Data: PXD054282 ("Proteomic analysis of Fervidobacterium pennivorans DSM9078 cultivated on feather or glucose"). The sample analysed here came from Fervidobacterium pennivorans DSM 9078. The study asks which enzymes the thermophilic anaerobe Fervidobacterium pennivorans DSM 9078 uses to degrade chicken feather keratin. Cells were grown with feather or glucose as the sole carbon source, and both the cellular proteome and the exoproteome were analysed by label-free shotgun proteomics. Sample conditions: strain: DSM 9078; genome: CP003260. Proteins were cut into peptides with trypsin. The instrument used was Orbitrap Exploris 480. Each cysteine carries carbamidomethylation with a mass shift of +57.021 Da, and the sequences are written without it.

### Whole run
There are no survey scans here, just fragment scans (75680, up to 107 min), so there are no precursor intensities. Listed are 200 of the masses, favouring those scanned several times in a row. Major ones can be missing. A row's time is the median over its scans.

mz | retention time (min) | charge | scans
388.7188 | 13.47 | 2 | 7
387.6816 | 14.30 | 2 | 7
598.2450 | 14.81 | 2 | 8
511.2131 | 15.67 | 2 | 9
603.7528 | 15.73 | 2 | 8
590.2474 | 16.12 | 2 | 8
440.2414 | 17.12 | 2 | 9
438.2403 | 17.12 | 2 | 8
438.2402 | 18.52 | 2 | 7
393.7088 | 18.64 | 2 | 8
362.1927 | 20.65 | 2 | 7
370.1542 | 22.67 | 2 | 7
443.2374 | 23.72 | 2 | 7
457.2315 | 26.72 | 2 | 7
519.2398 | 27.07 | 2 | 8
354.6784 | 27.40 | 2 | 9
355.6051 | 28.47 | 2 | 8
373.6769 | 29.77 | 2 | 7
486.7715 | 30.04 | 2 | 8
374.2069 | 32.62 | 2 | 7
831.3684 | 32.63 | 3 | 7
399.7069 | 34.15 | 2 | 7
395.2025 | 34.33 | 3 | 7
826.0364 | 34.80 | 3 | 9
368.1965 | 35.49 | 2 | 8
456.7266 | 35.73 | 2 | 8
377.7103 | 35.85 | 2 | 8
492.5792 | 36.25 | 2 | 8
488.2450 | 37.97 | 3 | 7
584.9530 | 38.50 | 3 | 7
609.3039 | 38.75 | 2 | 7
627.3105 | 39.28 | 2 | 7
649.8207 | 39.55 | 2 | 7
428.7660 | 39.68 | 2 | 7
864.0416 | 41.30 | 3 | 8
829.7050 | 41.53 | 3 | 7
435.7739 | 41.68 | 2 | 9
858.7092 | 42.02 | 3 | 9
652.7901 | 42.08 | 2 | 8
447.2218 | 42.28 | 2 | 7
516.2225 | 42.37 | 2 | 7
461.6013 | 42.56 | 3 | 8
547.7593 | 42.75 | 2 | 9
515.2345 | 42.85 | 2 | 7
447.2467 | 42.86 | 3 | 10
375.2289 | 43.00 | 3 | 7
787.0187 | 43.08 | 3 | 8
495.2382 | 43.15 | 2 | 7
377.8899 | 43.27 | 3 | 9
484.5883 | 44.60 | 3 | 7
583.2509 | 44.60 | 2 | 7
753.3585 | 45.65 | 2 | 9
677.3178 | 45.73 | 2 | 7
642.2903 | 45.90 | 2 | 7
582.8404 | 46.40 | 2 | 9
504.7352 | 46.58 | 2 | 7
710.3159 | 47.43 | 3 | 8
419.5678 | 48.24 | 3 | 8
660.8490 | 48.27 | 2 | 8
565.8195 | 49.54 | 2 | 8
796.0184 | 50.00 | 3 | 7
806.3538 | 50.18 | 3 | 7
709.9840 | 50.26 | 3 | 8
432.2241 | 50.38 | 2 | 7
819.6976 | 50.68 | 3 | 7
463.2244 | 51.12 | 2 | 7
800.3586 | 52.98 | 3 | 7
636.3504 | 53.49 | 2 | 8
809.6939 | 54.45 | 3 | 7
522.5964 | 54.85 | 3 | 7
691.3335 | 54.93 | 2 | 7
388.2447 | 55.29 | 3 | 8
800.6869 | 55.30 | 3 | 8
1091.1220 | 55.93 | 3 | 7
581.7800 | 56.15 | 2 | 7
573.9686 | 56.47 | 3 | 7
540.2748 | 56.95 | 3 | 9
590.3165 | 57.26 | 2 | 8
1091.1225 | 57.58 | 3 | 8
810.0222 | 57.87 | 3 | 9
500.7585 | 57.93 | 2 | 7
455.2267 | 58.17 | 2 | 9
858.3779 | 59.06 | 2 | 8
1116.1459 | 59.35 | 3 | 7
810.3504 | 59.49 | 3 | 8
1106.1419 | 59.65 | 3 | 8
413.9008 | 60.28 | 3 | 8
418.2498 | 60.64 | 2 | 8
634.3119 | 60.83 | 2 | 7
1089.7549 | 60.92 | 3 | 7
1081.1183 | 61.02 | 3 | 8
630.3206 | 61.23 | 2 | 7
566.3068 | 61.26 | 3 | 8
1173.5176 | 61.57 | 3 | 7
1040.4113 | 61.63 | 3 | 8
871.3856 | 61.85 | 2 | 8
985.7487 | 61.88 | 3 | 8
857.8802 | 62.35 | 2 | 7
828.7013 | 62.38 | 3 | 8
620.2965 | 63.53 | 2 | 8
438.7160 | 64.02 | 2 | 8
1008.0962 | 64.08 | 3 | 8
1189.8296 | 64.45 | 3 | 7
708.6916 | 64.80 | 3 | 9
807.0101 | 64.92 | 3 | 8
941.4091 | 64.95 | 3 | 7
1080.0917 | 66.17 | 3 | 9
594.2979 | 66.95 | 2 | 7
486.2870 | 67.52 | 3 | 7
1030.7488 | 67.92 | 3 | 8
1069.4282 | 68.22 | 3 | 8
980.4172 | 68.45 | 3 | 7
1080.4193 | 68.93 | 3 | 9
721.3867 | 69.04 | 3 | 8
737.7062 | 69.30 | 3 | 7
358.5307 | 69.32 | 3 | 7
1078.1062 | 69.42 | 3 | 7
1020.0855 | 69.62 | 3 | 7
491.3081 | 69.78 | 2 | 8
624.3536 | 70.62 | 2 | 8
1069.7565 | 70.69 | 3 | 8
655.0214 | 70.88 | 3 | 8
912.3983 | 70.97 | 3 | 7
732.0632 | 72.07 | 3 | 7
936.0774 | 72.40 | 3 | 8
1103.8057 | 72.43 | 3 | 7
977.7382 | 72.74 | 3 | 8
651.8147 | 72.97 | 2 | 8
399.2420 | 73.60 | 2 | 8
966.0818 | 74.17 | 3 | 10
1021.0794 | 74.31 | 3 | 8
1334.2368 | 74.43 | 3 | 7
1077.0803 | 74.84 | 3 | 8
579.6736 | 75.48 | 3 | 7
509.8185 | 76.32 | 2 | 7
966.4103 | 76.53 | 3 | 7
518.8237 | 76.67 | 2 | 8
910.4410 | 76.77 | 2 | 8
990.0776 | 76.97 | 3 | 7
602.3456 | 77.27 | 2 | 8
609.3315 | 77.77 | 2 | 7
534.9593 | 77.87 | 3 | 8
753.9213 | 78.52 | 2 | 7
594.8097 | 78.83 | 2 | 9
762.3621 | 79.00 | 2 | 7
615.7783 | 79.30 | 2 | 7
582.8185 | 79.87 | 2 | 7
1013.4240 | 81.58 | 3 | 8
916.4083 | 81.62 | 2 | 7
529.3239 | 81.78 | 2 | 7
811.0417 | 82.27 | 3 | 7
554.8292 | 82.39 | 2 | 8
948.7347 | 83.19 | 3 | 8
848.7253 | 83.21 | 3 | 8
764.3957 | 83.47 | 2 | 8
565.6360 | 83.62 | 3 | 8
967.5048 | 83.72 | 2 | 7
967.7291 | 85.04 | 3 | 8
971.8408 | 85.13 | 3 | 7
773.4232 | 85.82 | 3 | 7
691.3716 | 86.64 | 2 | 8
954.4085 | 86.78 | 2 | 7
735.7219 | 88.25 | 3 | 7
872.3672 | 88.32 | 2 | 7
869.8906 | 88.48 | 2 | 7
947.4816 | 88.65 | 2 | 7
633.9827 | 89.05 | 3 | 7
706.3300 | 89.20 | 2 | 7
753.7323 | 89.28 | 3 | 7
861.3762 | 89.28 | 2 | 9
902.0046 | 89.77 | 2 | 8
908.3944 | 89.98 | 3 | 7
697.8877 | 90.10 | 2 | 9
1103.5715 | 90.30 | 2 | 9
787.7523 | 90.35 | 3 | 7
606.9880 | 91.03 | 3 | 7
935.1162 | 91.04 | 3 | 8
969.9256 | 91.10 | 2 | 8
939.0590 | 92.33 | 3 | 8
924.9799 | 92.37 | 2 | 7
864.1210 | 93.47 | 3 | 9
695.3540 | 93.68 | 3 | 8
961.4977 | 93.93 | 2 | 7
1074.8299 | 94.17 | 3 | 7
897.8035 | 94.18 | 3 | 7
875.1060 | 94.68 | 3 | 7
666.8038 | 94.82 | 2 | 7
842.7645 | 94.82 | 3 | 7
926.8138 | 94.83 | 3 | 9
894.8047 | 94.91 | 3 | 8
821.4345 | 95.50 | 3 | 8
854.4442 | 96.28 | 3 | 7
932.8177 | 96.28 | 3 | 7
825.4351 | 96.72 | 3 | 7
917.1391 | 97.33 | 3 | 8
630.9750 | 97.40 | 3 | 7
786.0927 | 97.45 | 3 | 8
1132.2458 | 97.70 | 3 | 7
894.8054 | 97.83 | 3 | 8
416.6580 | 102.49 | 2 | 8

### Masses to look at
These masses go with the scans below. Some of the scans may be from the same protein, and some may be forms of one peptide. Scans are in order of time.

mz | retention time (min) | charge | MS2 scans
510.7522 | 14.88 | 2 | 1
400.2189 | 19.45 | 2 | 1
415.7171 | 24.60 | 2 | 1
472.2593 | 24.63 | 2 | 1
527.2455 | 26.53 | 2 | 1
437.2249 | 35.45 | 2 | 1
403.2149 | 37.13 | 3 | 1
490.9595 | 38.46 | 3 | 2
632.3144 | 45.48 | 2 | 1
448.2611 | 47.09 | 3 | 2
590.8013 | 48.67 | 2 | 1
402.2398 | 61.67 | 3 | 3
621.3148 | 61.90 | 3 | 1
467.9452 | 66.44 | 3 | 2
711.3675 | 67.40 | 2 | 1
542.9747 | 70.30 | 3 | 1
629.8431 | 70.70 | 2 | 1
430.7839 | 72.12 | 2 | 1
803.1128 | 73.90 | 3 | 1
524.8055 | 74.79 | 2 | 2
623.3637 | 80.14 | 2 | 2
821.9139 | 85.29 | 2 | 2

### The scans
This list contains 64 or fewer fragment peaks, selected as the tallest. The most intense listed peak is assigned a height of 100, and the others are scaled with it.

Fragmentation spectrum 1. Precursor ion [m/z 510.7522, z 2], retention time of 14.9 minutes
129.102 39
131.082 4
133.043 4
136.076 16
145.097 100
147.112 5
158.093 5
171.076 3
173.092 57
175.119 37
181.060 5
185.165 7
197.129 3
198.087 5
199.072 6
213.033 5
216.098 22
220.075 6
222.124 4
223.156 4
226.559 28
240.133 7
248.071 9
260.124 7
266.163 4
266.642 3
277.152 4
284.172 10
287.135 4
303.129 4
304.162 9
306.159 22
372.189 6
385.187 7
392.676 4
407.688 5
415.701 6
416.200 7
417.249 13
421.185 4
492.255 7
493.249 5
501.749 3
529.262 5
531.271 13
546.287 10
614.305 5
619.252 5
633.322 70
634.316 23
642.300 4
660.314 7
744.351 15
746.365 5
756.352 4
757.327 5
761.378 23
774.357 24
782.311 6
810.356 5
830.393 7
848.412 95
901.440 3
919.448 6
Peak identities:
ion	m/z
a(2)	145.10
y(7)	848.41
y(5)	633.32
b(2)	173.09
y(1)	175.12
y(6)	761.38
internal SQ	216.10
y(6)-NH3	744.35
y(3)	417.25
y(4)	546.29
y(2)	304.16
y(7)-H2O	830.39
y(7)-NH3++	416.20
b(3)	260.12
y(6)-H2O++	372.19
y(8)	919.45
y(7)-H2O++	415.70
internal SQ-H2O	198.09
y(4)-NH3	529.26
y(1)-NH3	158.09
y(2)-NH3	287.14
internal SQS	303.13
y(8)-H2O	901.44
p-H2O++	501.75
Suggested sequence: TASQSEIER
Conf.: very strong, 99%
Runners-up: none close

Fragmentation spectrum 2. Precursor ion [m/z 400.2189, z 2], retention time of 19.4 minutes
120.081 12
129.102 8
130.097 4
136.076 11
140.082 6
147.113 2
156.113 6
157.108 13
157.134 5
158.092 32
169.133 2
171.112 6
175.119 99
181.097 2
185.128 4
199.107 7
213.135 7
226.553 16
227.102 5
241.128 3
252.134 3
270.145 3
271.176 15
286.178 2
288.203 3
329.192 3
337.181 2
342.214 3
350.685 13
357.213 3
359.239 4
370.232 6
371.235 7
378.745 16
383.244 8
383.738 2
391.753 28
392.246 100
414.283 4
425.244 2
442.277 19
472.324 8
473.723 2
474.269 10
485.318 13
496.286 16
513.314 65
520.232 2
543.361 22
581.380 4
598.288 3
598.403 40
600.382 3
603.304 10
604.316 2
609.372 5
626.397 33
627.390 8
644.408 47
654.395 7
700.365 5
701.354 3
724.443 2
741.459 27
Peak identities:
ion	m/z
y(1)	175.12
y(1)-NH3	158.09
b(5)	496.29
y(1)-H2O	157.11
y(6)++	350.69
y(5)	603.30
y(4)	474.27
y(6)	700.37
a(2)	169.13
b(4)	425.24
Suggested sequence: VPEVAER
Conf.: strong, 85%
Runners-up: none close
Probable co-eluting peptide: RTALAIR [z=2] - y(2) 288.20, b(3) 329.19, y(3) 359.24, b(4) 442.28, y(4) 472.32, b(5) 513.31, y(5) 543.36, b(6) 626.40, y(6) 644.41

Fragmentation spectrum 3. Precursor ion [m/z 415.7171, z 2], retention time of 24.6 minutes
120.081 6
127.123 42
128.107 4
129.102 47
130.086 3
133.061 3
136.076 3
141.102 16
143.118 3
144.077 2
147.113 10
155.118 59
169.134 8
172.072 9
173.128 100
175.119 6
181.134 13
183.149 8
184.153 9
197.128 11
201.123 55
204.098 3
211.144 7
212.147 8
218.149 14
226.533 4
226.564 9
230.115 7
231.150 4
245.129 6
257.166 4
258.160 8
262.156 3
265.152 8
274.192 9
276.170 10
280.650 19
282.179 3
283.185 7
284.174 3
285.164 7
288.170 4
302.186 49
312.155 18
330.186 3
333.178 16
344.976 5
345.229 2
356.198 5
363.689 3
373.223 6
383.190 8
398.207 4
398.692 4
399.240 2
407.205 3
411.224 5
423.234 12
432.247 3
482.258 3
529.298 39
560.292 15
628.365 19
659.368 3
Peak identities:
ion	m/z
y(4)++	280.65
y(4)	560.29
y(3)	423.23
y(2)	276.17
b(2)	172.07
y(1)	175.12
imm(F)	120.08
p-NH3++	407.21
y(5)++	330.19
y(5)	659.37
a(2)	144.08
Suggested sequence: NGVHFTR
Conf.: weak, 55%
Runners-up: none close

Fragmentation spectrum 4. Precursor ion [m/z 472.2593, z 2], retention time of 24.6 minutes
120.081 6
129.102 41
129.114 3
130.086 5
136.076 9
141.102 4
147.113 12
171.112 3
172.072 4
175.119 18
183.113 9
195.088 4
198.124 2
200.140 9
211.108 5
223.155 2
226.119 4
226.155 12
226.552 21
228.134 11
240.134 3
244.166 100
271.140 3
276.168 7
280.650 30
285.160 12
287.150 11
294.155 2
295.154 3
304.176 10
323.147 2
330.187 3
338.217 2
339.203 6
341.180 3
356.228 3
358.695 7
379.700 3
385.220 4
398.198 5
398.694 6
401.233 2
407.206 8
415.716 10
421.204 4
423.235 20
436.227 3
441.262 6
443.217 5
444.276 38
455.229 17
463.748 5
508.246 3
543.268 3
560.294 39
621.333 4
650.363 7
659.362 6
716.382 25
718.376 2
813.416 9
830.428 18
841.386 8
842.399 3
Peak identities:
ion	m/z
y(4)	560.29
y(4)++	280.65
y(6)	716.38
y(3)	423.24
y(1)	175.12
y(7)	830.43
b(2)	228.13
y(7)++	415.72
a(2)	200.14
y(7)-NH3++	407.21
y(2)	276.17
y(6)++	358.70
y(5)	659.36
imm(F)	120.08
b(2)-NH3	211.11
p-NH3++	463.75
y(4)-NH3	543.27
internal NGV	271.14
y(5)++	330.19
imm(R)	129.11
internal GVH	294.16
Suggested sequence: LNGVHFTR
Conf.: very strong, 99%
Runners-up: none close

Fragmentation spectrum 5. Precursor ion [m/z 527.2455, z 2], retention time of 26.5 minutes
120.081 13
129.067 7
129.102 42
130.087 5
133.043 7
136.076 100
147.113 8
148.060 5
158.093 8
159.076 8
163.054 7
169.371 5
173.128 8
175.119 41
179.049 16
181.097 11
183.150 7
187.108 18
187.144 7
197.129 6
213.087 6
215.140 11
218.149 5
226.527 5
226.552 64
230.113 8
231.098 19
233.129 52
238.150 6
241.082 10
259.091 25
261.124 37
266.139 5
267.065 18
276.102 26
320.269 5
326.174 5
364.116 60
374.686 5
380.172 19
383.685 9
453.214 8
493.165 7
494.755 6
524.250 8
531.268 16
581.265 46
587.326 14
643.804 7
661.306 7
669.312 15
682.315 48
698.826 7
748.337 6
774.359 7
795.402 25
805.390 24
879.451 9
Peak identities:
ion	m/z
imm(Y)	136.08
y(6)	682.32
y(5)	581.27
y(1)	175.12
b(2)	259.09
y(7)	795.40
a(2)	231.10
b(2)-H2O	241.08
y(1)-NH3	158.09
internal TGA	230.11
y(3)	453.21
y(4)	524.25
Suggested sequence: EEITGAYDR
Conf.: very strong, 99%
Runners-up: none close

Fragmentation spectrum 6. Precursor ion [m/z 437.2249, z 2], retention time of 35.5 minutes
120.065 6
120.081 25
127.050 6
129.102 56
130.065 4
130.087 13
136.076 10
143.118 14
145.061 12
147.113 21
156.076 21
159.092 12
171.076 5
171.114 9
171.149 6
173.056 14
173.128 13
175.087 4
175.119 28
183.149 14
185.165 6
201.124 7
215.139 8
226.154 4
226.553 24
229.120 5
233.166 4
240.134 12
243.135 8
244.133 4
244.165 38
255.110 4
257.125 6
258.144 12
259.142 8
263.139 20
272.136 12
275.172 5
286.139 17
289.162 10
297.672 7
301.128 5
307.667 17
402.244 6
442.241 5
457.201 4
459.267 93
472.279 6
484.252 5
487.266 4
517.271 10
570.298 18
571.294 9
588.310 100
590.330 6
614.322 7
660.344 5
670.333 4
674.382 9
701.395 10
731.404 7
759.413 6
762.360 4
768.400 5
Peak identities:
ion	m/z
y(5)	588.31
y(4)	459.27
y(1)	175.12
y(5)-H2O	570.30
b(3)	286.14
internal GL-CO	143.12
b(2)	173.06
a(2)	145.06
a(3)	258.14
y(2)-NH3	272.14
y(6)	701.40
y(2)	289.16
internal GL	171.11
internal LE-CO	215.14
internal LE	243.14
y(3)	402.24
y(4)-NH3	442.24
Suggested sequence: DGLEGLNR
Conf.: very strong, 99%
Runners-up: none close

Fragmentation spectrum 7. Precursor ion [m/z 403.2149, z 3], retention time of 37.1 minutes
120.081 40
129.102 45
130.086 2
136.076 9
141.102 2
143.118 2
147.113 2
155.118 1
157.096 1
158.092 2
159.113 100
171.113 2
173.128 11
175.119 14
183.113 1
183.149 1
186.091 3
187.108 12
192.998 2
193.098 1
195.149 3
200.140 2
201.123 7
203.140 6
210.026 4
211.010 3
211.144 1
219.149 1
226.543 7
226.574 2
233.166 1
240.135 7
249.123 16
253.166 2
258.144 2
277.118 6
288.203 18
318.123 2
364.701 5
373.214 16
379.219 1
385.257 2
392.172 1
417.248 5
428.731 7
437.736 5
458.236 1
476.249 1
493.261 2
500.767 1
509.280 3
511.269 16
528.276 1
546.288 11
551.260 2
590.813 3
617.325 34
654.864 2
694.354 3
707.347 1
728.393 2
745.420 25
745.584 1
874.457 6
Peak identities:
ion	m/z
a(2)	159.11
imm(F)	120.08
y(5)	617.33
y(6)	745.42
y(2)	288.20
internal FE-CO	249.12
y(6)++	373.21
y(8)++	511.27
y(1)	175.12
b(2)	187.11
y(4)	546.29
y(7)-H2O++	428.73
internal EK-H2O	240.14
internal FE	277.12
y(7)	874.46
y(6)-NH3++	364.70
y(3)	417.25
y(7)++	437.74
y(1)-NH3	158.09
y(6)-NH3	728.39
internal EK	258.14
internal KA	200.14
internal FEKA	476.25
y(4)-H2O	528.28
Suggested sequence: SVFEKAEEIR
Conf.: very strong, 99%
Runners-up: none close

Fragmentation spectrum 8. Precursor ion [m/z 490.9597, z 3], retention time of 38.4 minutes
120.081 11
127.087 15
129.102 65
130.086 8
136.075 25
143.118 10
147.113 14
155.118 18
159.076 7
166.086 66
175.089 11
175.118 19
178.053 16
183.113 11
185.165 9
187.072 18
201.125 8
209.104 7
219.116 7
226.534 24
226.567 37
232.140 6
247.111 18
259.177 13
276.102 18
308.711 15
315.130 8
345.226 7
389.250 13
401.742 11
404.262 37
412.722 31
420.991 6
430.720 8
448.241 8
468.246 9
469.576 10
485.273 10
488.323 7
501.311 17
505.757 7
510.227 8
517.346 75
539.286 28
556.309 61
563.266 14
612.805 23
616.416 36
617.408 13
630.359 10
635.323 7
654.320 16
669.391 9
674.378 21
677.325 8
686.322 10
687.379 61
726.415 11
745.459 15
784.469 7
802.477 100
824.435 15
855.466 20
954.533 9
Peak identities:
ion	m/z
y(7)	802.48
y(4)	517.35
y(1)-H2O	129.10
b(5)	556.31
y(3)	404.26
y(5)	616.42
b(5)-NH3	539.29
b(8)	855.47
y(5)++	308.71
y(6)	745.46
y(1)	147.11
y(4)++	259.18
b(7)	726.42
y(7)++	401.74
b(4)	485.27
b(6)	669.39
b(4)-NH3	468.25
b(9)	954.53
internal ENA	315.13
y(1)-NH3	130.09
y(7)-H2O	784.47
Suggested sequence: KIENAIGEVITRK
Conf.: very strong, 99%
Runners-up: none close

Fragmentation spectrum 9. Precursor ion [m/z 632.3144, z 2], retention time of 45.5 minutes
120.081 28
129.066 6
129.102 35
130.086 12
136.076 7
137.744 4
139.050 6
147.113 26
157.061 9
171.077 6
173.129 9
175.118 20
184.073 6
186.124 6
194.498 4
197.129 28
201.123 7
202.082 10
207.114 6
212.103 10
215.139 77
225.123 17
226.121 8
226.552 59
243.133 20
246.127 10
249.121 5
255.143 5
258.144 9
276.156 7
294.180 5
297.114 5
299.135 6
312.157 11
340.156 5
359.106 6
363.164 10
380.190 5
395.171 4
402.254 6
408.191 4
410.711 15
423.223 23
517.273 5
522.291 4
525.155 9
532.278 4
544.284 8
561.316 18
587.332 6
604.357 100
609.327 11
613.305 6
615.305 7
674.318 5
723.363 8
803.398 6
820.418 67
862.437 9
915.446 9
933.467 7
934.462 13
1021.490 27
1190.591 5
Peak identities:
ion	m/z
a(2)	215.14
y(7)	820.42
y(1)-H2O	129.10
imm(F)	120.08
y(9)	1021.49
y(1)	147.11
y(3)	423.22
b(2)	243.13
b(2)-H2O	225.12
y(7)++	410.71
y(8)	934.46
y(1)-NH3	130.09
b(3)-H2O	312.16
y(5)	609.33
internal SN	202.08
internal NP	212.10
internal LS-CO	173.13
y(2)-H2O	258.14
y(6)	723.36
internal LS	201.12
y(2)	276.16
internal SN-H2O	184.07
y(7)-NH3	803.40
internal SNP	299.14
internal PNSVFE	674.32
y(4)	522.29
Suggested sequence: ELSNPNSVFEK
Conf.: very strong, 99%
Runners-up: none close

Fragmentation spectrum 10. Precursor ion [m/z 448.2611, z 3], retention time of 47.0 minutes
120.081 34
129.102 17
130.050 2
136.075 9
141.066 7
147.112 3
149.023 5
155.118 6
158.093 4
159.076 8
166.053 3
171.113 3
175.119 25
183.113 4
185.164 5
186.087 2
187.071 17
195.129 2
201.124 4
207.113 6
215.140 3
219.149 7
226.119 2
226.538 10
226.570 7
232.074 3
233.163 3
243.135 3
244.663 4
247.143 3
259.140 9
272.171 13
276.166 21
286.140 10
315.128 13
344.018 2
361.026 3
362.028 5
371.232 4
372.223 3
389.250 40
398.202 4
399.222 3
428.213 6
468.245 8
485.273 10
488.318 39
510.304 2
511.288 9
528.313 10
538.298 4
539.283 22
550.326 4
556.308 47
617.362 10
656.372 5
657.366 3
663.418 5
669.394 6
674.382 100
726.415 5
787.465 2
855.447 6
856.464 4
Relative to scan 8, this peptide measures about 128.10 Da lighter. The peaks in common include that scan's b(4), b(5), b(6), b(7) and b(8). Shifted by that mass, divided by the ion's charge: scan 8's y(3) to 276.17 (y(2) here), y(4) to 389.25 (y(3) here), y(4)++ to 195.13 (y(3)++ here), y(5) to 488.32 (y(4) here), y(5)++ to 244.66 (y(4)++ here).
Peak identities:
ion	m/z
y(6)	674.38
b(5)	556.31
y(3)	389.25
y(4)	488.32
y(1)	175.12
b(5)-NH3	539.28
y(2)	276.17
internal GE	187.07
internal ENA	315.13
internal GEV	286.14
y(5)	617.36
a(5)	528.31
b(4)	485.27
y(2)-NH3	259.14
b(4)-NH3	468.25
internal GE-CO	159.08
b(6)	669.39
internal IENA	428.21
b(8)	855.45
y(6)-H2O	656.37
b(7)	726.42
b(3)	371.23
y(1)-NH3	158.09
b(5)-H2O	538.30
y(4)++	244.66
y(3)-NH3	372.22
internal IT	215.14
internal IE	243.14
internal IGEV	399.22
internal IG	171.11
y(7)	787.47
y(3)++	195.13
internal NA	186.09
Suggested sequence: KIENAIGEVITR
Conf.: very strong, 99%
Runners-up: none close

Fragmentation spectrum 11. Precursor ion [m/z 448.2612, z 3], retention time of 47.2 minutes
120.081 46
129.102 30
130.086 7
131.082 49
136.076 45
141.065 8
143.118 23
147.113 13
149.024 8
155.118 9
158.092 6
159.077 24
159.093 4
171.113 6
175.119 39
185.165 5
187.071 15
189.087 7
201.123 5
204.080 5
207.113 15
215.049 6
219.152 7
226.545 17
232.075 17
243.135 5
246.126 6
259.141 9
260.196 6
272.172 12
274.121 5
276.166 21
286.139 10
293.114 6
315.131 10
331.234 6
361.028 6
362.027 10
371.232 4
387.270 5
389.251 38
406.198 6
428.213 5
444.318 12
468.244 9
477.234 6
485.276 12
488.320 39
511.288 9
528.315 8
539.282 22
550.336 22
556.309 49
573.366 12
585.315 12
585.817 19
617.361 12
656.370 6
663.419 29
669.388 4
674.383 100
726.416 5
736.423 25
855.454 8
Same precursor as scan 10 and at about the same time. Recurring here: scan 10's b(7), b(8), y(1), y(2), y(3), y(4), y(5) and y(6).
Peak identities:
ion	m/z
y(6)	674.38
b(5)	556.31
y(1)	175.12
y(4)	488.32
y(3)	389.25
b(5)-NH3	539.28
y(2)	276.17
b(4)	485.28
y(5)	617.36
internal ENA	315.13
internal GEV	286.14
y(2)-NH3	259.14
b(4)-NH3	468.24
a(5)	528.32
b(8)	855.45
y(6)-H2O	656.37
y(1)-NH3	158.09
b(7)	726.42
internal IENA	428.21
b(3)	371.23
b(6)	669.39
Suggested sequence: KIENAIGEVITR
Conf.: very strong, 99%
Runners-up: none close

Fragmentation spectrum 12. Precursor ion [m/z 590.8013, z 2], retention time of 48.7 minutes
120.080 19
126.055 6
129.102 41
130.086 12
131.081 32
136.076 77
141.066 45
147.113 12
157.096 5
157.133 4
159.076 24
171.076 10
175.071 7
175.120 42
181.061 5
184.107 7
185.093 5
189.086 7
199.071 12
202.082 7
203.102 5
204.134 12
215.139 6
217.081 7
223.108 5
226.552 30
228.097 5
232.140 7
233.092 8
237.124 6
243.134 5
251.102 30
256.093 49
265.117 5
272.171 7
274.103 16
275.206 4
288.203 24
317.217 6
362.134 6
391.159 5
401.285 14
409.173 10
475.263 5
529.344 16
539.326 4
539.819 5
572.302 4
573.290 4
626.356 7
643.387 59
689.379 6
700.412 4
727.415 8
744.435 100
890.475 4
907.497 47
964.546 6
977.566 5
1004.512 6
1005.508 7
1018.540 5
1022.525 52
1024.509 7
Peak identities:
ion	m/z
y(6)	744.44
imm(Y)	136.08
y(5)	643.39
y(8)	1022.53
b(3)-H2O	256.09
y(7)	907.50
b(2)-H2O	141.07
y(1)	175.12
a(2)	131.08
b(2)	159.08
y(2)	288.20
b(3)	274.10
y(4)	529.34
y(3)	401.29
internal TD-H2O	199.07
y(6)-NH3	727.42
internal TD	217.08
y(8)-H2O isotope	1005.51
internal TD-CO	189.09
y(5)-NH3	626.36
internal YT-CO	237.12
y(8)-H2O	1004.51
internal YT	265.12
y(7)-NH3	890.48
Suggested sequence: GTDYTNQLLR
Conf.: very strong, 99%
Runners-up: none close

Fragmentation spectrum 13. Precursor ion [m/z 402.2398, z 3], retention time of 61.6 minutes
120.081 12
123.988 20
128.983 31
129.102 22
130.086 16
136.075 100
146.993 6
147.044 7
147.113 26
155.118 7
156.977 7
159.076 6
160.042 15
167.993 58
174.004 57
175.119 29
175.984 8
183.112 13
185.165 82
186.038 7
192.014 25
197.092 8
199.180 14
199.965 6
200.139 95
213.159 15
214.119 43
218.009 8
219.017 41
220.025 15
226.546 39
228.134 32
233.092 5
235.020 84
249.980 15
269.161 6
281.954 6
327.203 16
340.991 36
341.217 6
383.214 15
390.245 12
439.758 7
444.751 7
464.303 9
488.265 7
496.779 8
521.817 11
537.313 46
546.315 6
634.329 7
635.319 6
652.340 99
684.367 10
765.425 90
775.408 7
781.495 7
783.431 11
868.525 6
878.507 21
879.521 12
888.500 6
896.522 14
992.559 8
Peak identities:
ion	m/z
y(5)	652.34
y(6)	765.43
a(2)	185.17
y(4)	537.31
y(1)	175.12
y(7)	878.51
b(3)	327.20
b(2)	213.16
y(6)++	383.21
imm(F)	120.08
y(3)	390.25
y(8)	992.56
y(8)++	496.78
y(8)-NH3++	488.27
y(7)++	439.76
y(5)-H2O	634.33
internal NLI	341.22
y(5)-NH3	635.32
y(9)++	546.32
y(4)++	269.16
Suggested sequence: IVNLIDFSKR
Conf.: very strong, 99%
Runners-up: none close

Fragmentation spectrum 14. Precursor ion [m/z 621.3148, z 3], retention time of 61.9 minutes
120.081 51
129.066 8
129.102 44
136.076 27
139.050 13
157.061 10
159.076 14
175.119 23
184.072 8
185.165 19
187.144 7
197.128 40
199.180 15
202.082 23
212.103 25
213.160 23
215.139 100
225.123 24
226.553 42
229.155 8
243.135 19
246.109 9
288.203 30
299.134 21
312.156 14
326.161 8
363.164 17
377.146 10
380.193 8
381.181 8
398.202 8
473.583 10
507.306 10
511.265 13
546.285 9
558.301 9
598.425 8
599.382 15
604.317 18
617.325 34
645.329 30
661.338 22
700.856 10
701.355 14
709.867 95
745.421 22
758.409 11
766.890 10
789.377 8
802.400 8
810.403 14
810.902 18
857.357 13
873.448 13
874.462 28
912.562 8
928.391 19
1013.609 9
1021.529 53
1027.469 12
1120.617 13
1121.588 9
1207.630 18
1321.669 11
Compared with scan 9, this peptide measures about 598.31 Da heavier. Recurring here: scan 9's b(2). Shifted by that mass: that scan's y(1) to 745.42 (y(6) here), y(2) to 874.46 (y(7) here), y(3) to 1021.53 (y(8) here), y(5) to 1207.63 (y(10) here), y(6) to 1321.67 (y(11) here).
Peak identities:
ion	m/z
a(2)	215.14
y(12)++	709.87
y(8)	1021.53
imm(F)	120.08
y(5)	617.33
y(2)	288.20
y(7)	874.46
internal NP	212.10
b(2)-H2O	225.12
y(1)	175.12
internal SN	202.08
y(6)	745.42
y(11)++	661.34
internal SNP	299.13
b(2)	243.14
y(10)++	604.32
y(10)	1207.63
y(14)++ isotope	810.90
y(12)-NH3++	701.36
y(14)++	810.40
b(3)-H2O	312.16
y(8)++	511.27
y(11)	1321.67
y(13)++	766.89
y(12)-H2O++	700.86
y(4)	546.29
internal SN-H2O	184.07
internal PNSV	398.20
Suggested sequence: ELSNPNSVFEKAEEIR
Conf.: very strong, 99%
Runners-up: none close

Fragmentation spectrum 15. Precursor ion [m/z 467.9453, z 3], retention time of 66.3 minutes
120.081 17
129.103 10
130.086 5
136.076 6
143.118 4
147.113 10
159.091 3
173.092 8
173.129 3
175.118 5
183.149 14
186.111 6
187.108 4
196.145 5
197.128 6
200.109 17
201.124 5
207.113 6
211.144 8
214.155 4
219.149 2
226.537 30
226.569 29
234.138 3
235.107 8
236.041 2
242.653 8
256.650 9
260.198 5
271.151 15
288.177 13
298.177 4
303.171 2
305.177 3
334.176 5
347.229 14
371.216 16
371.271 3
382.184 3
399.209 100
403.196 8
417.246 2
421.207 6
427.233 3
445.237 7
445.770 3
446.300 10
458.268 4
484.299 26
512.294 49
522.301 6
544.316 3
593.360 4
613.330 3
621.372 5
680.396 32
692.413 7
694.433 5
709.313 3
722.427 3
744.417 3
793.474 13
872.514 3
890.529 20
Peak identities:
ion	m/z
b(3)	399.21
b(4)	512.29
y(6)	680.40
a(4)	484.30
y(8)	890.53
b(3)++	200.11
imm(F)	120.08
a(3)	371.22
b(2)	271.15
y(3)	347.23
internal LP-CO	183.15
y(7)	793.47
y(5)-H2O++	288.18
y(1)-H2O	129.10
y(1)	147.11
y(4)	446.30
b(4)++	256.65
internal SF	235.11
internal LP	211.14
internal SF-CO	207.11
internal SFVS	421.21
y(2)	260.20
a(6)	694.43
internal SFV	334.18
internal LS	201.12
y(1)-NH3	130.09
y(5)	593.36
internal PLS	298.18
internal VS	187.11
y(8)++	445.77
b(3)-NH3	382.18
y(8)-H2O	872.51
internal LS-CO	173.13
internal PLSFV	544.32
b(5)++	305.18
b(6)	722.43
Suggested sequence: RNQLPLSFVSIK
Conf.: very strong, 99%
Runners-up: none close

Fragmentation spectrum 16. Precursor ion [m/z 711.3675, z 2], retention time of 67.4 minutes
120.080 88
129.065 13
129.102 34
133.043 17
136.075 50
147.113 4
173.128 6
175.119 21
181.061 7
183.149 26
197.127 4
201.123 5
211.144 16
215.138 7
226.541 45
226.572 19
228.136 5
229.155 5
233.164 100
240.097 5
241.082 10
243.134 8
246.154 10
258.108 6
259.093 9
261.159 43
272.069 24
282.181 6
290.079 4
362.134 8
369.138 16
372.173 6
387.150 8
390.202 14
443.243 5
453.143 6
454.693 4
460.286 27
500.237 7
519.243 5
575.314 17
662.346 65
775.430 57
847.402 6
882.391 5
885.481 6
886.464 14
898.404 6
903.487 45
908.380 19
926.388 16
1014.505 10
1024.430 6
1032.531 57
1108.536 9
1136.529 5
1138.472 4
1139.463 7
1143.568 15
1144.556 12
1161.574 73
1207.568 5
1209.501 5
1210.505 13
Peak identities:
ion	m/z
a(2)	233.16
imm(F)	120.08
y(10)	1161.57
y(6)	662.35
y(9)	1032.53
y(7)	775.43
y(8)	903.49
b(2)	261.16
y(4)	460.29
y(1)	175.12
y(5)	575.31
internal EEQ-H2O	369.14
y(10)-H2O	1143.57
y(8)-NH3	886.46
b(3)	390.20
y(10)-NH3	1144.56
internal EE-H2O	241.08
y(2)	246.15
internal EE	259.09
internal LE	243.13
internal EEQ	387.15
internal LEEQ	500.24
internal TI	215.14
y(8)-H2O	885.48
internal EQ	258.11
internal LS-CO	173.13
internal LEE	372.17
internal LS	201.12
internal EQ-H2O	240.10
b(4)	519.24
y(8)-H2O++	443.24
internal TI-H2O	197.13
Suggested sequence: FLEEQLSDTIAR
Conf.: very strong, 99%
Runners-up: none close

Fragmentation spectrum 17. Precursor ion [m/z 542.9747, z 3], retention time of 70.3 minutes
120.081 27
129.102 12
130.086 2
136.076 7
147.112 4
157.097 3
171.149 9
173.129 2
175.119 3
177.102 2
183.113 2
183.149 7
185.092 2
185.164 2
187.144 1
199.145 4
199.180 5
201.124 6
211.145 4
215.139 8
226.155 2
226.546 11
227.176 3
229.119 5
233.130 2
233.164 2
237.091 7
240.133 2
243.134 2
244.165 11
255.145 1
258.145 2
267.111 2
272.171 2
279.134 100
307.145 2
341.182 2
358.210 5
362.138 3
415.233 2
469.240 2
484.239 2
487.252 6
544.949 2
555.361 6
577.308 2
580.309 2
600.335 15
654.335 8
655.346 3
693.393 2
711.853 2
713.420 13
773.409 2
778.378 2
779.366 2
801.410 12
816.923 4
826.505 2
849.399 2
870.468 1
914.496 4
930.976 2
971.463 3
Peak identities:
ion	m/z
imm(F)	120.08
y(5)	600.34
y(6)	713.42
y(1)-H2O	129.10
b(7)	801.41
y(2)	244.17
y(4)	487.25
y(3)	358.21
b(8)	914.50
y(1)	147.11
y(7)	826.51
internal PIGF	415.23
b(2)	258.15
y(1)-NH3	130.09
y(4)-H2O	469.24
y(3)-NH3	341.18
b(3)-H2O++	185.09
b(2)-H2O	240.13
b(4)	484.24
y(2)-H2O	226.16
Suggested sequence: KEEPIGFIIIENPK
Conf.: very strong, 99%
Runners-up: none close

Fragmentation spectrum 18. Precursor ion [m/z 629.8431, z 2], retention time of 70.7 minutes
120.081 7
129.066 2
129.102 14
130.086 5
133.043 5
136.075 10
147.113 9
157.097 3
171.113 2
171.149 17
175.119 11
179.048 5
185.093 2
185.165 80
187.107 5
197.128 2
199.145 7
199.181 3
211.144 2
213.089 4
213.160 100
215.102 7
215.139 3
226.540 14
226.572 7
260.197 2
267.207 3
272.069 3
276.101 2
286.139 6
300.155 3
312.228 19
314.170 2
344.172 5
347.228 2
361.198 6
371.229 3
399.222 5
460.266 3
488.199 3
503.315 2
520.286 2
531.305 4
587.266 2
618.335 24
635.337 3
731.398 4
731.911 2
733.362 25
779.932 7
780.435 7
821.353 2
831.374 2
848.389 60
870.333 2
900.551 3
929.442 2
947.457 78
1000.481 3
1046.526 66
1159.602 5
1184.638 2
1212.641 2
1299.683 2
Peak identities:
ion	m/z
b(2)	213.16
a(2)	185.17
y(8)	947.46
y(9)	1046.53
y(7)	848.39
y(6)	733.36
y(5)	618.34
b(3)	312.23
internal VV-CO	171.15
y(1)	175.12
internal VV	199.15
internal VD	215.10
y(2)	361.20
y(10)	1159.60
y(2)-NH3	344.17
internal VD-CO	187.11
y(4)	531.31
y(3)	460.27
y(8)-H2O	929.44
internal VVD	314.17
internal AV	171.11
Suggested sequence: VLVVDDSAVWR
Conf.: very strong, 99%
Runners-up: none close

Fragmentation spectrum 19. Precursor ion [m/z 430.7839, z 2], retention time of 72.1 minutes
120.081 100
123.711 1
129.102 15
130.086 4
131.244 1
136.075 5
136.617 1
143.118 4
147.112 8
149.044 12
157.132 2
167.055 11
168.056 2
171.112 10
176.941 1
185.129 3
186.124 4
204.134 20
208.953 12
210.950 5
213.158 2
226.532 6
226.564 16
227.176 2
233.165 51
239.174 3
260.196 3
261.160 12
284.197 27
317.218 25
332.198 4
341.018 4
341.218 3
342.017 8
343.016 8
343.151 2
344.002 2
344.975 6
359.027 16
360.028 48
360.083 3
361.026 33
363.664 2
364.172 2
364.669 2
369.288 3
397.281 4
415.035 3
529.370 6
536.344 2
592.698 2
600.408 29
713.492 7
Peak identities:
ion	m/z
imm(F)	120.08
a(2)	233.17
y(6)	600.41
internal LAV	284.20
y(3)	317.22
y(2)	204.13
y(1)-H2O	129.10
b(2)	261.16
internal AV	171.11
y(1)	147.11
y(7)	713.49
y(5)	529.37
b(3)	332.20
y(2)-H2O	186.12
internal AV-CO	143.12
y(1)-NH3	130.09
internal LAVI	397.28
internal LA	185.13
internal IL	227.18
internal VI	213.16
internal LA-CO	157.13
Suggested sequence: FLAVILGK
Conf.: very strong, 99%
Runners-up: none close

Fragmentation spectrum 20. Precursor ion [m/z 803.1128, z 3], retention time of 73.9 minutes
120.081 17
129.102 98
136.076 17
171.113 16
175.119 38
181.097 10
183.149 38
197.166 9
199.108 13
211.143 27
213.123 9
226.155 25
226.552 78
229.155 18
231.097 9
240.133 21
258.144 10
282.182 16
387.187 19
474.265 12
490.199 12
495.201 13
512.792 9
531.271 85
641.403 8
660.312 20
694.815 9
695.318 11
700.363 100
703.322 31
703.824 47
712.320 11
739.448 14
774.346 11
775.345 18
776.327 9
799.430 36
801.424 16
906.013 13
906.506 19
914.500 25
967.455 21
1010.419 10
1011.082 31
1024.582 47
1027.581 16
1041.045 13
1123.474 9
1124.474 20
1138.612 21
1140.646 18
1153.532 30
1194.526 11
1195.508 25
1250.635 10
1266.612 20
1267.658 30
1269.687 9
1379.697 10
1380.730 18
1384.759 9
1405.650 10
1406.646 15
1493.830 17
Relative to scan 17, the neutral mass is about 780.41 Da heavier. Shared peaks include that scan's b(2), b(7) and b(8). Moved by the same mass: scan 17's y(2) to 1024.58 (y(9) here), y(3) to 1138.61 (y(10) here), y(4) to 1267.66 (y(11) here), y(5) to 1380.73 (y(12) here), y(6) to 1493.83 (y(13) here).
Peak identities:
ion	m/z
y(6)	700.36
y(9)	1024.58
y(1)	175.12
y(7)	799.43
y(18)++	1011.08
y(11)	1267.66
b(8)	914.50
y(10)	1138.61
b(2)-H2O	240.13
b(3)	387.19
y(12)	1380.73
b(10)	1140.65
imm(F)	120.08
y(13)	1493.83
b(7)	801.42
b(9)	1027.58
y(16)++	906.01
y(4)	474.27
y(11)-NH3	1250.64
b(2)	258.14
b(11)	1269.69
y(9)++	512.79
internal PIGFII	641.40
Suggested sequence: KEEPIGFIIIENPKVPEVAER
Conf.: very strong, 99%
Runners-up: none close

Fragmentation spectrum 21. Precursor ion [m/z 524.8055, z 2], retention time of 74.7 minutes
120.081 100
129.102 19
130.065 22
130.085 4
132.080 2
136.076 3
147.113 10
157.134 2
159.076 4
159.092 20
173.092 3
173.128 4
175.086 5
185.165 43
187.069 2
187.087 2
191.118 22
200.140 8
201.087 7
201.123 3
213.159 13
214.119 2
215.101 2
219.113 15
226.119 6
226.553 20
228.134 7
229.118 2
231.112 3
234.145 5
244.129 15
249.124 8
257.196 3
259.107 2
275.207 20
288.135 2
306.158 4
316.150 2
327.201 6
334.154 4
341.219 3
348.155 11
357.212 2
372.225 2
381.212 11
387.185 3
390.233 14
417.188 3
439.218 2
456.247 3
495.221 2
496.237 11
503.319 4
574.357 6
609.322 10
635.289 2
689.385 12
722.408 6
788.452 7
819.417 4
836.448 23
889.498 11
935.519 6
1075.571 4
Compared with scan 13, the neutral mass is about 156.10 Da lighter. The peaks in common include that scan's b(2) and b(3). Shifted by that mass: scan 13's y(3) to 234.15 (y(2) here), y(4) to 381.21 (y(3) here), y(5) to 496.24 (y(4) here), y(6) to 609.32 (y(5) here), y(7) to 722.41 (y(6) here).
Peak identities:
ion	m/z
imm(F)	120.08
a(2)	185.17
y(7)	836.45
y(1)-H2O	129.10
b(2)	213.16
y(4)	496.24
y(3)	381.21
y(1)	147.11
y(5)	609.32
internal NL-CO	200.14
internal NL	228.13
b(3)	327.20
y(8)	935.52
y(6)	722.41
y(2)	234.15
y(7)-NH3	819.42
y(1)-NH3	130.09
internal NLI	341.22
internal NLID	456.25
internal ID-CO	201.12
internal VN	214.12
internal ID	229.12
Suggested sequence: IVNLIDFSK
Conf.: very strong, 99%
Runners-up: none close

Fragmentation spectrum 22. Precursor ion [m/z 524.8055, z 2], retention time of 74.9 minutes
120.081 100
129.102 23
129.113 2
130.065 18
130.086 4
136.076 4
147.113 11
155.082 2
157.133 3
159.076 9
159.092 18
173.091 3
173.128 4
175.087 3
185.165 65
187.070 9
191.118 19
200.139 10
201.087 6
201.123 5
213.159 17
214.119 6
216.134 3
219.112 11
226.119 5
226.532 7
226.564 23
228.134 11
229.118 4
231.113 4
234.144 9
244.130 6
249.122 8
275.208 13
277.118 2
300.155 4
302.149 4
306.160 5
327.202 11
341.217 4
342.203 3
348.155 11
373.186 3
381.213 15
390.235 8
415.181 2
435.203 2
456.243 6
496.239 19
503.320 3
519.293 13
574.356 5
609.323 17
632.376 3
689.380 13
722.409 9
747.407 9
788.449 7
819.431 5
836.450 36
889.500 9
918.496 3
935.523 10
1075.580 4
Same precursor as scan 21 and at about the same time. Shared peaks include that scan's y(1), y(2), y(3), y(4), y(5), y(6), y(7) and y(8).
Peak identities:
ion	m/z
imm(F)	120.08
a(2)	185.17
y(7)	836.45
y(1)-H2O	129.10
y(4)	496.24
b(2)	213.16
y(5)	609.32
y(3)	381.21
internal NL	228.13
b(3)	327.20
y(1)	147.11
y(8)	935.52
internal NL-CO	200.14
y(6)	722.41
y(2)	234.14
internal NLID	456.24
internal VN	214.12
internal ID-CO	201.12
internal NLI	341.22
y(1)-NH3	130.09
internal ID	229.12
y(2)-H2O	216.13
y(8)-NH3	918.50
internal LID	342.20
Suggested sequence: IVNLIDFSK
Conf.: very strong, 99%
Runners-up: none close

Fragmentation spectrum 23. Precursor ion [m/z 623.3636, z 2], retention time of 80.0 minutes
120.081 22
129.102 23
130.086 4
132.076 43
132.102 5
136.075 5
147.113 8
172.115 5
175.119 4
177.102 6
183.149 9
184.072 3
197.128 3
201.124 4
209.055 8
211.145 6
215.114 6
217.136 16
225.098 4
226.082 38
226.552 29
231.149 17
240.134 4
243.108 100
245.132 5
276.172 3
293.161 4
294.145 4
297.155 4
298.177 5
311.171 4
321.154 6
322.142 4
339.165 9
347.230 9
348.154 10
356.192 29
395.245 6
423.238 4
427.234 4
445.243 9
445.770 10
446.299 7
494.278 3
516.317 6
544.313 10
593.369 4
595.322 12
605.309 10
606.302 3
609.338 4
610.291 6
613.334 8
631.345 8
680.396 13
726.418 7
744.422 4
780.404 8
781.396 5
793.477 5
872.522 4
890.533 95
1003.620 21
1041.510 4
Against scan 15, the neutral mass is about 156.10 Da lighter. The peaks in common include scan 15's y(1), y(3), y(4), y(5), y(6), y(7), y(8) and y(8)++. Moved by the same mass: scan 15's b(3) to 243.11 (b(2) here), b(4) to 356.19 (b(3) here).
Peak identities:
ion	m/z
b(2)	243.11
y(8)	890.53
b(2)-NH3	226.08
b(3)	356.19
y(1)-H2O	129.10
imm(F)	120.08
y(9)	1003.62
y(6)	680.40
y(8)++	445.77
internal PLSFV	544.31
internal PLSF	445.24
y(3)	347.23
b(3)-NH3	339.17
internal LP-CO	183.15
y(1)	147.11
internal PLSFVS	631.35
y(4)	446.30
a(2)	215.11
internal LP	211.15
internal PLS	298.18
y(7)	793.48
b(2)-H2O	225.10
y(8)-H2O	872.52
y(5)	593.37
internal LS	201.12
y(1)-NH3	130.09
Suggested sequence: NQLPLSFVSIK
Conf.: very strong, 99%
Runners-up: none close

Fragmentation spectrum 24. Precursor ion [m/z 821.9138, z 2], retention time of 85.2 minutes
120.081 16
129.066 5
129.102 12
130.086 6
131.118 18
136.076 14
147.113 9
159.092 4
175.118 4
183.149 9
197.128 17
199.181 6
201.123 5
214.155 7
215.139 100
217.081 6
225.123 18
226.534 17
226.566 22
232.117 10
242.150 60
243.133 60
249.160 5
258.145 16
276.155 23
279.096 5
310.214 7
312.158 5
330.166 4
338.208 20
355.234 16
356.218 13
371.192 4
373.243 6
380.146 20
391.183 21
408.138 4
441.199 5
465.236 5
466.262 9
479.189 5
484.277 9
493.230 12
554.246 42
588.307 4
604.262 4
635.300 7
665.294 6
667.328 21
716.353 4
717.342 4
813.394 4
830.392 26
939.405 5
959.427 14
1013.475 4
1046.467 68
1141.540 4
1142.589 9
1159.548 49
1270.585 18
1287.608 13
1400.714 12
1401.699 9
Peak identities:
ion	m/z
a(2)	215.14
y(8)	1046.47
b(2)	243.13
internal LQ	242.15
y(9)	1159.55
y(4)	554.25
y(6)	830.39
y(2)	276.16
y(3)	391.18
y(5)	667.33
internal SEY	380.15
b(3)-H2O	338.21
y(10)-NH3	1270.59
b(2)-H2O	225.12
y(2)-H2O	258.15
internal ILQ	355.23
y(7)	959.43
imm(Y)	136.08
b(3)	356.22
y(10)	1287.61
y(1)-H2O	129.10
internal LSEY	493.23
b(4)	484.28
b(4)-H2O	466.26
y(1)	147.11
y(10)-H2O++	635.30
internal LQ-CO	214.16
y(1)-NH3	130.09
internal SE	217.08
internal YD	279.10
internal LS	201.12
internal LSE-H2O	312.16
y(9)-H2O	1141.54
p-NH3++	813.39
internal LSE	330.17
internal YDE	408.14
Suggested sequence: EILQLSEYIYDEK
Conf.: very strong, 99%
Runners-up: none close

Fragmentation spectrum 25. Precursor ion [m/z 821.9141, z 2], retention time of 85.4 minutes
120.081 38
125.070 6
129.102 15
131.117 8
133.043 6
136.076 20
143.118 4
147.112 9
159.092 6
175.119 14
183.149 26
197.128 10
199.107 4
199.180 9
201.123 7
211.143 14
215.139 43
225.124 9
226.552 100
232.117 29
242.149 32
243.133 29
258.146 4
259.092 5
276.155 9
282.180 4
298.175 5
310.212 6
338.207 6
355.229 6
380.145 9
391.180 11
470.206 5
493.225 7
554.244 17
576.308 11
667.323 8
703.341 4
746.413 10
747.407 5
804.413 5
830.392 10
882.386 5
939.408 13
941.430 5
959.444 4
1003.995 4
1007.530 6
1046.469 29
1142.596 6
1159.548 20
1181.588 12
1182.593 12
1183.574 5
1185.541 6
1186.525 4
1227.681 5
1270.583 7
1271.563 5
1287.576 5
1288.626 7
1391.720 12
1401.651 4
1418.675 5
Same precursor as scan 24 and at about the same time. Recurring here: that scan's y(2), y(3), y(4), y(5), y(6), y(7), y(8) and y(9).
Peak identities:
ion	m/z
a(2)	215.14
y(8)	1046.47
b(2)	243.13
y(9)	1159.55
imm(Y)	136.08
y(4)	554.24
y(1)-H2O	129.10
y(3)	391.18
y(6)	830.39
y(2)	276.16
y(1)	147.11
b(2)-H2O	225.12
internal SEY	380.15
y(5)	667.32
internal LSEY	493.23
y(10)-NH3	1270.58
b(3)-H2O	338.21
y(7)-H2O	941.43
y(2)-H2O	258.15
y(7)	959.44
Suggested sequence: EILQLSEYIYDEK
Conf.: very strong, 99%
Runners-up: none close

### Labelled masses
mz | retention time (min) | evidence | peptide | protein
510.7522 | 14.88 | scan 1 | TASQSEIER | CheY-like receiver domain-containing protein (H9UD14)
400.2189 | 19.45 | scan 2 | VPEVAER | CheY-like receiver domain-containing protein (H9UD14)
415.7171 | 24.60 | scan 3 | NGVHFTR (uncertain) | CheY-like receiver domain-containing protein (H9UD14), if the peptide is right
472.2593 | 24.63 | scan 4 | LNGVHFTR | CheY-like receiver domain-containing protein (H9UD14)
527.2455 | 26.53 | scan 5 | EEITGAYDR | CheY-like receiver domain-containing protein (H9UD14)
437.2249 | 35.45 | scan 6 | DGLEGLNR | CheY-like receiver domain-containing protein (H9UD14)
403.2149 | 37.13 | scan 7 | SVFEKAEEIR | CheY-like receiver domain-containing protein (H9UD14)
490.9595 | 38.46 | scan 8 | KIENAIGEVITRK | CheY-like receiver domain-containing protein (H9UD14)
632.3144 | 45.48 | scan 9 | ELSNPNSVFEK | CheY-like receiver domain-containing protein (H9UD14)
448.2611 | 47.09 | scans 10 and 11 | KIENAIGEVITR | CheY-like receiver domain-containing protein (H9UD14)
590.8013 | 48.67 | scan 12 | GTDYTNQLLR | CheY-like receiver domain-containing protein (H9UD14)
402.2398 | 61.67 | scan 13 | IVNLIDFSKR | CheY-like receiver domain-containing protein (H9UD14)
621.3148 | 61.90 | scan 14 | ELSNPNSVFEKAEEIR | CheY-like receiver domain-containing protein (H9UD14)
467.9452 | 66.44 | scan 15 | RNQLPLSFVSIK | CheY-like receiver domain-containing protein (H9UD14)
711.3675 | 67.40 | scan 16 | FLEEQLSDTIAR | CheY-like receiver domain-containing protein (H9UD14)
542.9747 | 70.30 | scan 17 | KEEPIGFIIIENPK | CheY-like receiver domain-containing protein (H9UD14)
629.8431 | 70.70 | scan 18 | VLVVDDSAVWR | CheY-like receiver domain-containing protein (H9UD14)
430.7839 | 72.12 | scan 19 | FLAVILGK | CheY-like receiver domain-containing protein (H9UD14)
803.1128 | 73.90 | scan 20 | KEEPIGFIIIENPKVPEVAER | CheY-like receiver domain-containing protein (H9UD14)
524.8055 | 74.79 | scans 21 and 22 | IVNLIDFSK | CheY-like receiver domain-containing protein (H9UD14)
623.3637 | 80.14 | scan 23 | NQLPLSFVSIK | CheY-like receiver domain-containing protein (H9UD14)
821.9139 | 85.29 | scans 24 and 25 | EILQLSEYIYDEK | CheY-like receiver domain-containing protein (H9UD14)

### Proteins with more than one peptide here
- Scans 1, 2, 4, 5, 6, 7, 8, 9, 10, 11, 12, 13, 14, 15, 16, 17, 18, 19, 20, 21, 22, 23, 24 and 25: 21 peptides of CheY-like receiver domain-containing protein (Ferpe_1330, H9UD14). These scans cover residues 4-14, 33-40, 58-65, 105-113, 158-170, 208-223, 241-273, 302-310, 317-337, 349-358, 363-374 and 380-387 of its 436 residues. Scan 3 may belong here too.